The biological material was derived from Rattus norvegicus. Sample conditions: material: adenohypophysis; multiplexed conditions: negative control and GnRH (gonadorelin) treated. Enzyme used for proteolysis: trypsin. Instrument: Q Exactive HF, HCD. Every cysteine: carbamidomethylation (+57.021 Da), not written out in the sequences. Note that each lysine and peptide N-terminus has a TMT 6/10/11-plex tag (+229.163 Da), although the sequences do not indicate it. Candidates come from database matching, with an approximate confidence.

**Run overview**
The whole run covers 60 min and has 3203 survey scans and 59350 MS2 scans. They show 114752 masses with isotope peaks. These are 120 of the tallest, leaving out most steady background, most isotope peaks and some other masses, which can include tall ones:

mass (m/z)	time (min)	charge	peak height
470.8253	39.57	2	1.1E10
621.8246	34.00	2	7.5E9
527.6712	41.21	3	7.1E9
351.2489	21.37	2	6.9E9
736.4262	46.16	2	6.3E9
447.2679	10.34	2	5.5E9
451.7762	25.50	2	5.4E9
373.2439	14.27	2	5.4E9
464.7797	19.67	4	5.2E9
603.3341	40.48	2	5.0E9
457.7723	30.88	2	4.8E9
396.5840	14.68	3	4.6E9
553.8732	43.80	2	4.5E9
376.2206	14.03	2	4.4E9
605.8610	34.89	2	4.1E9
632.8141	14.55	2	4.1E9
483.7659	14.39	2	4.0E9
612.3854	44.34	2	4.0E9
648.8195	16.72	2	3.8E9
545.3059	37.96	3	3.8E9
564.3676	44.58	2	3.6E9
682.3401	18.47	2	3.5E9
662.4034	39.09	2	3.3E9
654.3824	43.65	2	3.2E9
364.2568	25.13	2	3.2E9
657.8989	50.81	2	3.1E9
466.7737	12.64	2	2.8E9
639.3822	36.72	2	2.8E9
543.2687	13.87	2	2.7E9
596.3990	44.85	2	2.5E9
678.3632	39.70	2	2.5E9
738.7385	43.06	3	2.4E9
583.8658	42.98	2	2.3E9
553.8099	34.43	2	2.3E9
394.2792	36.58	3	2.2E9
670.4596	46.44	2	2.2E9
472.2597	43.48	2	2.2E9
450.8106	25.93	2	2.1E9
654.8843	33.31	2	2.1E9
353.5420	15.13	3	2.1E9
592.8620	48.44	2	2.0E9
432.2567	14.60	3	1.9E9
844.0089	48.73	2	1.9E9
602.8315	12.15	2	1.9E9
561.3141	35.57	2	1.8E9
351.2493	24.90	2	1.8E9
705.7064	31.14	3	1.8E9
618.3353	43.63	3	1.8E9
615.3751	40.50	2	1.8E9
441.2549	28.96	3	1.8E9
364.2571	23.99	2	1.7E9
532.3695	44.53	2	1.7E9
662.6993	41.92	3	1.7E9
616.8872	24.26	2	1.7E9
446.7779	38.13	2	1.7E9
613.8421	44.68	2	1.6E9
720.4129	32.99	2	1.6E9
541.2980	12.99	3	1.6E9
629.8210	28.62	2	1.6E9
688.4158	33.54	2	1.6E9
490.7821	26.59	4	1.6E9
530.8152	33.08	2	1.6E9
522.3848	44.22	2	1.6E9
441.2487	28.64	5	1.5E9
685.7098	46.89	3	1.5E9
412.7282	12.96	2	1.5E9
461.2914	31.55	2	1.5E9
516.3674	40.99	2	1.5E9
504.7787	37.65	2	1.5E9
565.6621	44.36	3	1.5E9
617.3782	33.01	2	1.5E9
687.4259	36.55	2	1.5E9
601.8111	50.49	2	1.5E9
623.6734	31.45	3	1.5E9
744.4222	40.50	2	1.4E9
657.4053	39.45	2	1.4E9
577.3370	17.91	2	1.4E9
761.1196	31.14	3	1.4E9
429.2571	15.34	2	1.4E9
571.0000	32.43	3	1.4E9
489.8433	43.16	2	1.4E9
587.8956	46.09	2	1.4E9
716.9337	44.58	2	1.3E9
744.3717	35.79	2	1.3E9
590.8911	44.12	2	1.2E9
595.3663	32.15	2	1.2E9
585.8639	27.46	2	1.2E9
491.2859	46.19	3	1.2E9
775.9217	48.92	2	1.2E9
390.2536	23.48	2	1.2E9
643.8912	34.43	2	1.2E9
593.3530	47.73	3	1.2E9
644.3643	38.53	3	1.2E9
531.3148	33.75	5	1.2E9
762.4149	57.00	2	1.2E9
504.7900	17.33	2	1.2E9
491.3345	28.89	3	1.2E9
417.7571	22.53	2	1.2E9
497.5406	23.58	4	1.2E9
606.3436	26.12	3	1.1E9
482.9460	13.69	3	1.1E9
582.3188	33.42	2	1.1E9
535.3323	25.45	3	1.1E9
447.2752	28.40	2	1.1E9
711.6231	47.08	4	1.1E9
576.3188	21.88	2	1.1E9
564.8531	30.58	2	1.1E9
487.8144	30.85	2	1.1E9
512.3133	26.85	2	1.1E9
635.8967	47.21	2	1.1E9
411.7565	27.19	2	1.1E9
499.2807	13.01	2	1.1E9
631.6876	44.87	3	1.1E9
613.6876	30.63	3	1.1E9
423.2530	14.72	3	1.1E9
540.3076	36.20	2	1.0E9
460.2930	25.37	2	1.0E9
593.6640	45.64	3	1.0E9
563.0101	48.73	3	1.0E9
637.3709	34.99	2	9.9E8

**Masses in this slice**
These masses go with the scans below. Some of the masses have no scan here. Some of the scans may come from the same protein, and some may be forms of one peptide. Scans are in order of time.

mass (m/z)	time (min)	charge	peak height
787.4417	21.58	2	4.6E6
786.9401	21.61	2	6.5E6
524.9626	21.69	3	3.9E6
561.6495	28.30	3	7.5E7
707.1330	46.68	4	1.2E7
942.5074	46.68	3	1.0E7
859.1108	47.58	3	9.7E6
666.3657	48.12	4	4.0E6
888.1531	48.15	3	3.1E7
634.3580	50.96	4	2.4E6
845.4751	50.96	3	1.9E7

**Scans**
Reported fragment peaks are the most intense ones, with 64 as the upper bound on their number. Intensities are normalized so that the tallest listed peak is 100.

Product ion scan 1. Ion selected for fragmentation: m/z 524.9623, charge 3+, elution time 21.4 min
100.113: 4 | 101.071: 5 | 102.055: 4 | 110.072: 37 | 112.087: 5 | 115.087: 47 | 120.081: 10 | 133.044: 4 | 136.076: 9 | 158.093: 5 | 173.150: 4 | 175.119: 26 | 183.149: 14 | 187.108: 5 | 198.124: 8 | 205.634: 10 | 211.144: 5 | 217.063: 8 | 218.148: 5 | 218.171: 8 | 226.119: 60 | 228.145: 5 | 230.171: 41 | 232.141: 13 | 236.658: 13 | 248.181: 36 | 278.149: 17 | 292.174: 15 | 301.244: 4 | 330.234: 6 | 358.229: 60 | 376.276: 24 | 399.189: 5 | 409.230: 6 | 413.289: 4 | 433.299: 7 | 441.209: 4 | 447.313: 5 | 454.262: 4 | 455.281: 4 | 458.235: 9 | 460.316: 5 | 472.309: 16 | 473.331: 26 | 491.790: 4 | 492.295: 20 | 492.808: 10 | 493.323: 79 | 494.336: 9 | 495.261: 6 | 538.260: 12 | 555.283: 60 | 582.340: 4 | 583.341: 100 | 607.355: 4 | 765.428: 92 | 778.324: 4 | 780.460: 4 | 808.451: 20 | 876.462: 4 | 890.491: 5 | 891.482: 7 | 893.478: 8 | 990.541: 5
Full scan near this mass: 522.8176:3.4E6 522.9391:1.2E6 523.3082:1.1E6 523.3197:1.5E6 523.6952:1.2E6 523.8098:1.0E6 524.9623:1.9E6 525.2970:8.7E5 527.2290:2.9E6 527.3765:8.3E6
Annotation: 101.071 imm Q | 102.055 imm E | 112.087 imm R-NH3 | 158.093 y1-NH3 | 175.119 y1 | 183.149 PL-CO internal | 198.124 PQ-CO internal | 211.144 PL internal | 226.119 PQ internal | 230.171 cleaved tag | 232.141 y2 | 278.149 y5^2 | 330.234 a1 | 358.229 b1 | 441.209 y4-NH3 | 455.281 b2 | 458.235 y4 | 538.260 y5-NH3 | 583.341 b3 | 765.428 y7 | 780.460 a5 | 808.451 b5 | 876.462 y8-NH3 | 893.478 y8 | 990.541 y9
Matches:
1. QPQPQPLPPEGR (0.99)
Protein: Methionine--tRNA ligase, cytoplasmic (Mars1, D3Z941)

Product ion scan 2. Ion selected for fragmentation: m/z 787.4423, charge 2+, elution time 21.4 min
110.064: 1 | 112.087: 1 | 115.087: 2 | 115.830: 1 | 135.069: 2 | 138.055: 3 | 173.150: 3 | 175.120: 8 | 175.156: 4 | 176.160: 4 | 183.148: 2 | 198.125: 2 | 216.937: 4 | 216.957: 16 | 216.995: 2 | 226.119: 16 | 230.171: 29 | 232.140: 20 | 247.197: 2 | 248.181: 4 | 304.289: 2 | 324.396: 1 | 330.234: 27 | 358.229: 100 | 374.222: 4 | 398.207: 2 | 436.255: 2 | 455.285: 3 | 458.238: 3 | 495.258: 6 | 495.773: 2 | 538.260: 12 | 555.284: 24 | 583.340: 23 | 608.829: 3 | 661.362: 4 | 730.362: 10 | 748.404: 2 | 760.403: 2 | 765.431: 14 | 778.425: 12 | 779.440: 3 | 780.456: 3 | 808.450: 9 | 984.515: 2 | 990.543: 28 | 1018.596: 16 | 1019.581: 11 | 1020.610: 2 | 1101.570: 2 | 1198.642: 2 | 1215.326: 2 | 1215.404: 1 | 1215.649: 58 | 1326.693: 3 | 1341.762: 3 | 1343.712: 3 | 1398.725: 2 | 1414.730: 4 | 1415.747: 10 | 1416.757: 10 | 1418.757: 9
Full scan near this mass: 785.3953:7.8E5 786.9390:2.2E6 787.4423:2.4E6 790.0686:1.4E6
Annotation: 112.087 imm R-NH3 | 175.120 y1 | 198.125 PQ-CO internal | 226.119 PQ internal | 230.171 cleaved tag | 232.140 y2 | 330.234 a1 | 358.229 b1 | 436.255 PQPL internal | 455.285 b2 | 458.238 y4 | 495.773 y9^2 | 538.260 y5-NH3 | 555.284 y5 | 583.340 b3 | 748.404 y7-NH3 | 765.431 y7 | 778.425 precursor-NH3^2 | 780.456 a5 | 808.450 b5 | 990.543 y9 | 1018.596 b7 | 1101.570 y10-NH3 | 1198.642 y11-NH3 | 1215.649 y11 | 1341.762 b10
Matches:
1. QPQPQPLPPEGR via the M+1 peak (0.99)
Protein: Methionine--tRNA ligase, cytoplasmic (Mars1, D3Z941)

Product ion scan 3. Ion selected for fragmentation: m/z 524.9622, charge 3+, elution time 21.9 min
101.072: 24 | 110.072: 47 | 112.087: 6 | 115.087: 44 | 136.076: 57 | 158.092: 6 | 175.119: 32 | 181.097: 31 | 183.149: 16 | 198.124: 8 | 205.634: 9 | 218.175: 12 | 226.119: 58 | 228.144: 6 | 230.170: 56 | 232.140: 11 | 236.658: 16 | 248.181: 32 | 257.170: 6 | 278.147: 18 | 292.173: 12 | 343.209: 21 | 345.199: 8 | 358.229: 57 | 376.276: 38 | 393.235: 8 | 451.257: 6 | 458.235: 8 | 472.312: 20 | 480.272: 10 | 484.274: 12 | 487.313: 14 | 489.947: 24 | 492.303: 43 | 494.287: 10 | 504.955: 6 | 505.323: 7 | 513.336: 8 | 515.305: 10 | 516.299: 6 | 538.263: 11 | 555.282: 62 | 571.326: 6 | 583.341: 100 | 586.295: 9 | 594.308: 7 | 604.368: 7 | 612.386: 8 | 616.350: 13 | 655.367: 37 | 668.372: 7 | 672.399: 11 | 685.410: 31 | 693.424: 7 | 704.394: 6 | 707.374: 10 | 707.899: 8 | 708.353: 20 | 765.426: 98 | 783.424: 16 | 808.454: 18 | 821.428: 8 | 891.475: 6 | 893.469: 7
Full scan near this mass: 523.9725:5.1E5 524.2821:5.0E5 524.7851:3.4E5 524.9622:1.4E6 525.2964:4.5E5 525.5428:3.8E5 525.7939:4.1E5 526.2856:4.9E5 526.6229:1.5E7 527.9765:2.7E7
The same precursor as scan 1. Recurring here: scan 1's b1, b3, b5, y1, y2, y4, y5^2 and y7.
Annotation: 101.072 imm Q | 112.087 imm R-NH3 | 158.092 y1-NH3 | 175.119 y1 | 181.097 y3^2 | 230.170 cleaved tag | 232.140 y2 | 278.147 y5^2 | 358.229 b1 | 458.235 y4 | 538.263 y5-NH3 | 555.282 y5 | 583.341 b3 | 668.372 y6 | 765.426 y7 | 808.454 b5
Matches:
1. QPQPQPLPPEGR (0.99)
Protein: Methionine--tRNA ligase, cytoplasmic (Mars1, D3Z941)

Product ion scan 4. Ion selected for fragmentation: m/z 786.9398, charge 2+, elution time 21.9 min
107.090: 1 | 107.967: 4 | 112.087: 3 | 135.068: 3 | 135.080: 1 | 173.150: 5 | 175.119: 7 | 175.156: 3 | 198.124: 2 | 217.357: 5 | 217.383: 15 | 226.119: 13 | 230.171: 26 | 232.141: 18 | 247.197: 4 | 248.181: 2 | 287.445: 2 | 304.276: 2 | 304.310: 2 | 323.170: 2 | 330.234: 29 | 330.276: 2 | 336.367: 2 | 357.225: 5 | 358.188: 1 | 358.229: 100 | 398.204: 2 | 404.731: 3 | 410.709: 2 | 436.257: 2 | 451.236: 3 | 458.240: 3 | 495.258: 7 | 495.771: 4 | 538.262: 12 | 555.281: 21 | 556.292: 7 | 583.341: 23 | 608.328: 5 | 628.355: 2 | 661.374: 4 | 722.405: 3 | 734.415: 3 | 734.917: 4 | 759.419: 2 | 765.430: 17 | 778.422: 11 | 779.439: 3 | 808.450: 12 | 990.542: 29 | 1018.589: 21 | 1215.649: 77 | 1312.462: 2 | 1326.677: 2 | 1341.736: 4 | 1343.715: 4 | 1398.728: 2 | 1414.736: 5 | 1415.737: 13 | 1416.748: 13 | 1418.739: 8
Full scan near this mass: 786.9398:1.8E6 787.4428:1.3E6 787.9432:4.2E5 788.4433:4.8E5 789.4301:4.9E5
The same neutral mass as scan 1, at another charge. Shared peaks include that scan's b1, b3, b5, y1, y2, y4, y7 and y9.
Annotation: 112.087 imm R-NH3 | 175.119 y1 | 198.124 PQ-CO internal | 226.119 PQ internal | 230.171 cleaved tag | 232.141 y2 | 323.170 PQP internal | 330.234 a1 | 358.229 b1 | 436.257 PQPL internal | 458.240 y4 | 495.771 y9^2 | 538.262 y5-NH3 | 583.341 b3 | 608.328 y11^2 | 765.430 y7 | 778.422 precursor-NH3^2 | 808.450 b5 | 990.542 y9 | 1018.589 b7 | 1215.649 y11 | 1341.736 b10
Matches:
1. QPQPQPLPPEGR (0.99)
Protein: Methionine--tRNA ligase, cytoplasmic (Mars1, D3Z941)

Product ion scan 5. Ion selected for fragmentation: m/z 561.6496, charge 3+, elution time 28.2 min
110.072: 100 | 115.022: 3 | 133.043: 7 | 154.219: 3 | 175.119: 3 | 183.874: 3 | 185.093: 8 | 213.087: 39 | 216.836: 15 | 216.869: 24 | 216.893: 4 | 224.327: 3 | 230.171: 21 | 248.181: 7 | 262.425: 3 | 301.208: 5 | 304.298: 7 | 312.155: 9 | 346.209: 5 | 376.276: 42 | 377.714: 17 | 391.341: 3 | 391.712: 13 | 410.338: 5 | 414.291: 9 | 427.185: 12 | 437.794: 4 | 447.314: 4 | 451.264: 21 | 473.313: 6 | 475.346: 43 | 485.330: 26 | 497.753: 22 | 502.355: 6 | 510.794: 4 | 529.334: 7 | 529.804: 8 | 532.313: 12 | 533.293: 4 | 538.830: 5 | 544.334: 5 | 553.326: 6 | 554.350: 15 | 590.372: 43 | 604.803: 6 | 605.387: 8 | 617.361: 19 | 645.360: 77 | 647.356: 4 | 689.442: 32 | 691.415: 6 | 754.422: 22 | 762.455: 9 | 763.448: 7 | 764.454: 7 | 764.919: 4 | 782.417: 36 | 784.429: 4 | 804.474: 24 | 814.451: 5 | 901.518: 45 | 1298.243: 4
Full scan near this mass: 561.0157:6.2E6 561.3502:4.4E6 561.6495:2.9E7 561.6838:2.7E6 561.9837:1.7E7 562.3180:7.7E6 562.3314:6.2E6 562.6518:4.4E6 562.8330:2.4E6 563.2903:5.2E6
Annotation: 110.072 imm H | 133.043 imm C(cam) | 185.093 PD-CO internal | 213.087 PD internal | 230.171 cleaved tag | 301.208 b1 | 312.155 PDV internal | 376.276 y1 | 391.712 b5^2 | 414.291 b2 | 427.185 PDVD internal | 451.264 y6^2 | 475.346 y2 | 485.330 b3 | 497.753 b7^2 | 510.794 y7-H2O^2 | 590.372 y3 | 604.803 b9^2 | 617.361 a4 | 645.360 b4 | 689.442 y4 | 754.422 a5 | 782.417 b5 | 804.474 y5 | 901.518 y6
Matches:
1. ALACHPDVDVK (0.99)
Protein: Armadillo repeat-containing protein 10 (Armc10, B1WBW4)

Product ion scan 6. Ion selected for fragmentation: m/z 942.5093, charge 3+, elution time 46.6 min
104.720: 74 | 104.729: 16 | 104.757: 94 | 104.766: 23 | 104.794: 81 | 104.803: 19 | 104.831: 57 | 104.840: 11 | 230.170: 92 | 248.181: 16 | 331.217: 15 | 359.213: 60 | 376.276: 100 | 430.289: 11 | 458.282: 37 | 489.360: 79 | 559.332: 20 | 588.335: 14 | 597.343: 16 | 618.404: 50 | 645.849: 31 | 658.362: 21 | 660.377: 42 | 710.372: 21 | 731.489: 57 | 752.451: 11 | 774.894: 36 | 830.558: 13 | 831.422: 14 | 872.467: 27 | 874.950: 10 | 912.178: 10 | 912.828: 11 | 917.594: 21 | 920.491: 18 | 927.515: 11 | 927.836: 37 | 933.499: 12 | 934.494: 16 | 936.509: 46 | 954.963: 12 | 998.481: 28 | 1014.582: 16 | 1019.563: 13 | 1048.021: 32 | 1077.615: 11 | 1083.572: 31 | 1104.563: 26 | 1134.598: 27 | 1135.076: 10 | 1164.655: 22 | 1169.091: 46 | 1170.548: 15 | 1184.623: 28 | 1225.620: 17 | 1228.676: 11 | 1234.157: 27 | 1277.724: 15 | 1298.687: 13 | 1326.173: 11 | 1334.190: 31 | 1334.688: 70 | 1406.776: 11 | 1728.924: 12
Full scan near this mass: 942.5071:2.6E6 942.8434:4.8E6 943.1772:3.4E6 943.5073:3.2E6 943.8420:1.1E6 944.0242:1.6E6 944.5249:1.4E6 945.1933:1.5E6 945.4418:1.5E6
Annotation: 230.170 cleaved tag | 331.217 a1 | 359.213 b1 | 376.276 y1 | 430.289 a2 | 458.282 b2 | 489.360 y2 | 559.332 b3 | 588.335 b8^2 | 618.404 y3 | 645.849 b9^2 | 660.377 b4 | 710.372 b10^2 | 731.489 y4 | 774.894 b11^2 | 830.558 y5 | 831.422 b12^2 | 874.950 b13^2 | 917.594 y6 | 920.491 b6 | 936.509 precursor-H2O^3 | 954.963 b14^2 | 998.481 b15^2 | 1019.563 b7 | 1048.021 b16^2 | 1077.615 y7 | 1083.572 y16^2 | 1104.563 b17^2 | 1164.655 y8 | 1169.091 b18^2 | 1184.623 y18^2 | 1225.620 b19^2 | 1234.157 y19^2 | 1277.724 y9 | 1406.776 y10
Matches:
1. EVTTPYVRDEELSCSVLELK (0.95)
Protein: Serine protease inhibitor A3L (Serpina3l, P05544) (or a close relative)

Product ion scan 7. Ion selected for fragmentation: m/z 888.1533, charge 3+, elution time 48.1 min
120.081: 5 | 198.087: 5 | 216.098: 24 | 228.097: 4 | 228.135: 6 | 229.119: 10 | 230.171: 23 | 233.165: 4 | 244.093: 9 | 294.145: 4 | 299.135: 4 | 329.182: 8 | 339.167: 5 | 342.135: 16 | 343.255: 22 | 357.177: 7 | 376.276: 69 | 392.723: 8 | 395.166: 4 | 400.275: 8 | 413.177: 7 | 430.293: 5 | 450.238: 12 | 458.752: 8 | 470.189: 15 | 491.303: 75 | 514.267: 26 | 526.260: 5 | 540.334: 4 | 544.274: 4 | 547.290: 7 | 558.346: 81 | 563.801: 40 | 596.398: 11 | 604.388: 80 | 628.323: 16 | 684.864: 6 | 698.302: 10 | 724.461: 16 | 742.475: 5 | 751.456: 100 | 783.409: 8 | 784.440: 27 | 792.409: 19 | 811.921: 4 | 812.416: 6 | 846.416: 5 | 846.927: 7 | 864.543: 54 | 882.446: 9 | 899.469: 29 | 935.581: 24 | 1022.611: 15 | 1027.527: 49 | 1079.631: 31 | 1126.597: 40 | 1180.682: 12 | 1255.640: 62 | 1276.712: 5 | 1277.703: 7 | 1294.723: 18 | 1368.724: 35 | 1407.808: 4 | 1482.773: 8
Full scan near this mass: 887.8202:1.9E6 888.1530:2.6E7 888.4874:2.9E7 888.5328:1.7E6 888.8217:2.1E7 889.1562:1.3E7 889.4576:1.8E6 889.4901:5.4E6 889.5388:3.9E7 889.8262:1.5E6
Annotation: 120.081 imm F | 198.087 SQ-H2O internal | 216.098 SQ internal | 228.135 QV internal | 229.119 VE internal | 230.171 cleaved tag | 244.093 DQ internal | 329.182 INT internal | 339.167 QVE-H2O internal | 343.255 b1 | 357.177 QVE internal | 376.276 y1 | 470.189 QPED internal | 491.303 y2 | 540.334 b3-H2O | 558.346 b3 | 604.388 y3 | 698.302 PEDQVE internal | 751.456 y4 | 784.440 b5 | 864.543 y5 | 882.446 b6-NH3 | 899.469 b6 | 935.581 y6 | 1022.611 y7 | 1027.527 b7 | 1079.631 y8 | 1126.597 b8 | 1180.682 y9 | 1255.640 b9 | 1276.712 y10-H2O | 1277.703 y10-NH3 | 1294.723 y10 | 1368.724 b10 | 1407.808 y11 | 1482.773 b11
Matches:
1. LSQPEDQVEINTGSALFIDK (0.99)
Protein: Serine protease inhibitor A3L (Serpina3l, P05544)

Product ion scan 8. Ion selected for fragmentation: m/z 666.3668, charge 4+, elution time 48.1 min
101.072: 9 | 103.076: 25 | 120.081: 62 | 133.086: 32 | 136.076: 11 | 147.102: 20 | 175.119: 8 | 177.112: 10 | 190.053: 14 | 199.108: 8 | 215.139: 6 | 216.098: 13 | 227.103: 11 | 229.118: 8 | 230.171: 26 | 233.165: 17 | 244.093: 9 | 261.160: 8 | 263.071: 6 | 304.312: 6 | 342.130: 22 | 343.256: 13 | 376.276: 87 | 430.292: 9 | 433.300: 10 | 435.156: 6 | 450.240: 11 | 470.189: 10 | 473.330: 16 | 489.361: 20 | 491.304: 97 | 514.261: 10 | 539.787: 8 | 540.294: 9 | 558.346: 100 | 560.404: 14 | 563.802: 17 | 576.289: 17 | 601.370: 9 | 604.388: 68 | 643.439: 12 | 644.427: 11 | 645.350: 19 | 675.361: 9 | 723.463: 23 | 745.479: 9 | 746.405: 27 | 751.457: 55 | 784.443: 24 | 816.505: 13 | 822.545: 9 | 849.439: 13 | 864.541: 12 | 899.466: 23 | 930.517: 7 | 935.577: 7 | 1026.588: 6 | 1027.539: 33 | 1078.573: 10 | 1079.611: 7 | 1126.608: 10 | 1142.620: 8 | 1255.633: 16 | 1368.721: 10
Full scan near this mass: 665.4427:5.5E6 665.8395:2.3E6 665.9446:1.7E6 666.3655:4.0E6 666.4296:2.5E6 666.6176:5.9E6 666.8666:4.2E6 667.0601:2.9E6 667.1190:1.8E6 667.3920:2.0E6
Same neutral mass as scan 7, at another charge and at about the same time. Recurring here: scan 7's b9, b10, y1, y2, y3, y4, y5 and y6.
Annotation: 101.072 imm Q | 120.081 imm F | 199.108 PE-CO internal | 216.098 SQ internal | 227.103 PE internal | 229.118 VE internal | 230.171 cleaved tag | 233.165 LF-CO internal | 244.093 DQ internal | 261.160 LF internal | 342.130 PED internal | 343.256 b1 | 376.276 y1 | 430.292 b2 | 470.189 QPED internal | 491.304 y2 | 558.346 b3 | 604.388 y3 | 751.457 y4 | 784.443 b5 | 864.541 y5 | 899.466 b6 | 935.577 y6 | 1027.539 b7 | 1126.608 b8 | 1255.633 b9 | 1368.721 b10
Matches:
1. LSQPEDQVEINTGSALFIDK (0.99)
Protein: Serine protease inhibitor A3L (Serpina3l, P05544)

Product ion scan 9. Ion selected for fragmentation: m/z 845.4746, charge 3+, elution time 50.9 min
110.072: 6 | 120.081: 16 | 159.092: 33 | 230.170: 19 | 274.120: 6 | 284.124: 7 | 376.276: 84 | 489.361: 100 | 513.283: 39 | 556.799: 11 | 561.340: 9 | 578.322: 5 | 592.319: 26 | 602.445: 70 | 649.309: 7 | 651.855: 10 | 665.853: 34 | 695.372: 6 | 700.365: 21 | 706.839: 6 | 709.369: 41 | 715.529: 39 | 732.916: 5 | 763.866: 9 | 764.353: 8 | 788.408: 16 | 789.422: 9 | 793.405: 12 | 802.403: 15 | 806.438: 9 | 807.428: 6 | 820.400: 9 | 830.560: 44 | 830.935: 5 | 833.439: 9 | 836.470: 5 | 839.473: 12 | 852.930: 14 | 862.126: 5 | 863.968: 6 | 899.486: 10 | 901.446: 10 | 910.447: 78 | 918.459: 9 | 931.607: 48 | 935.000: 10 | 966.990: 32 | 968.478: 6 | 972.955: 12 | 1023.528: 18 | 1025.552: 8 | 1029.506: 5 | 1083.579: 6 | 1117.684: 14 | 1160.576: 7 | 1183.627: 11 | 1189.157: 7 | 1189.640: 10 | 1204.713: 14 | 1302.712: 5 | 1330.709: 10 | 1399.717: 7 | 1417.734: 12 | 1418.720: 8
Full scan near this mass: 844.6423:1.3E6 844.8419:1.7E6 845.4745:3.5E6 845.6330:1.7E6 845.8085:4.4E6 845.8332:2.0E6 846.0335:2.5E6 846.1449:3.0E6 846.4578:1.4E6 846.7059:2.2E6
Annotation: 120.081 imm F | 159.092 imm W | 230.170 cleaved tag | 274.120 SW internal | 284.124 PEG internal | 376.276 y1 | 489.361 y2 | 513.283 b7^2 | 556.799 b8^2 | 592.319 b9^2 | 602.445 y3 | 665.853 b10^2 | 700.365 b11-H2O^2 | 709.369 b11^2 | 715.529 y4 | 793.405 b12-H2O^2 | 802.403 b12^2 | 830.560 y5 | 839.473 precursor-H2O^3 | 852.930 b13^2 | 901.446 b14-H2O^2 | 910.447 b14^2 | 931.607 y6 | 966.990 b15^2 | 1023.528 b16^2 | 1025.552 b7 | 1117.684 y7 | 1183.627 b9 | 1204.713 y8 | 1302.712 a10 | 1330.709 b10 | 1399.717 b11-H2O | 1417.734 b11
Matches:
1. IRPEGQDSAFSWTDLLIK (0.99)
Protein: Methionine--tRNA ligase, cytoplasmic (Mars1, D3Z941)

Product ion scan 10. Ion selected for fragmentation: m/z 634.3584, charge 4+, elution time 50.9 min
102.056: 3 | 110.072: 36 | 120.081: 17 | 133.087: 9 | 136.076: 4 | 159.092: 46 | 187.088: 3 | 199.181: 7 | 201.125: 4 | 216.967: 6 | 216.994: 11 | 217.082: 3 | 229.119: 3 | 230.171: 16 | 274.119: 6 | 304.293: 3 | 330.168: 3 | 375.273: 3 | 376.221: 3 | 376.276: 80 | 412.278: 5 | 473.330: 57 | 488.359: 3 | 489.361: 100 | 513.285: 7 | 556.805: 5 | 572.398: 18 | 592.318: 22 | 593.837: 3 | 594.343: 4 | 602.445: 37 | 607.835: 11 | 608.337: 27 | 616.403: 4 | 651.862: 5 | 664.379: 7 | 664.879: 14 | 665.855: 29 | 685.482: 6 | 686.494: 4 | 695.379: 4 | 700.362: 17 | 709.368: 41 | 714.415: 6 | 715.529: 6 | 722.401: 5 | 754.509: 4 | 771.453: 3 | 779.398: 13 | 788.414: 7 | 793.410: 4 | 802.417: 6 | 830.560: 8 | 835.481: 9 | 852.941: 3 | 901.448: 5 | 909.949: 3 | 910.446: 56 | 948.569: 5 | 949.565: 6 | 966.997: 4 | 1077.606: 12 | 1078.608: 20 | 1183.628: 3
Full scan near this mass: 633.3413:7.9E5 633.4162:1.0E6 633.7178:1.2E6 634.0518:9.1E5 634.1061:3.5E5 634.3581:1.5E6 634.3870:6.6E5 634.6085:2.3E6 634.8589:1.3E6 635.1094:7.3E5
The same neutral mass as scan 9, at another charge and at about the same time. Recurring here: that scan's b13^2, b14^2, b15^2, y1, y2, y3, y4 and y5.
Annotation: 102.056 imm E | 120.081 imm F | 159.092 imm W | 201.125 DL-CO internal | 217.082 TD internal | 229.119 DL internal | 230.171 cleaved tag | 274.119 SW internal | 330.168 TDL internal | 376.276 y1 | 489.361 y2 | 513.285 b7^2 | 556.805 b8^2 | 592.318 b9^2 | 594.343 y8-NH3^2 | 602.445 y3 | 665.855 b10^2 | 700.362 b11-H2O^2 | 709.368 b11^2 | 715.529 y4 | 793.410 b12-H2O^2 | 802.417 b12^2 | 830.560 y5 | 852.941 b13^2 | 901.448 b14-H2O^2 | 910.446 b14^2 | 966.997 b15^2 | 1183.628 b9
Matches:
1. IRPEGQDSAFSWTDLLIK (0.99)
Protein: Methionine--tRNA ligase, cytoplasmic (Mars1, D3Z941)

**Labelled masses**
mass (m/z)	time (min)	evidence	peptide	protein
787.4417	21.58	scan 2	QPQPQPLPPEGR via the M+1 peak	Mars1
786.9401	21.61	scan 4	QPQPQPLPPEGR	Mars1
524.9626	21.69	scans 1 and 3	QPQPQPLPPEGR	Mars1
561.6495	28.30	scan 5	ALACHPDVDVK	Armc10
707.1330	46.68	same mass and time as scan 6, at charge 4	EVTTPYVRDEELSCSVLELK	Serpina3l (or a close relative)
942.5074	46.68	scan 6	EVTTPYVRDEELSCSVLELK	Serpina3l (or a close relative)
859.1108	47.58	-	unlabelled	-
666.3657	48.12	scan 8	LSQPEDQVEINTGSALFIDK	Serpina3l
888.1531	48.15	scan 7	LSQPEDQVEINTGSALFIDK	Serpina3l
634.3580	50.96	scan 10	IRPEGQDSAFSWTDLLIK	Mars1
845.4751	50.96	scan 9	IRPEGQDSAFSWTDLLIK	Mars1

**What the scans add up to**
- Scans 1, 2, 3, 4, 9 and 10: 2 peptides of Methionine--tRNA ligase, cytoplasmic (Mars1, D3Z941). These scans cover residues 205-216 and 626-643 of its 979 residues.
- Scans 6, 7 and 8: 2 peptides of Serine protease inhibitor A3L (Serpina3l, P05544). These scans cover residues 122-141 and 244-263 of its 413 residues. 1 of the peptides could also come from a close relative.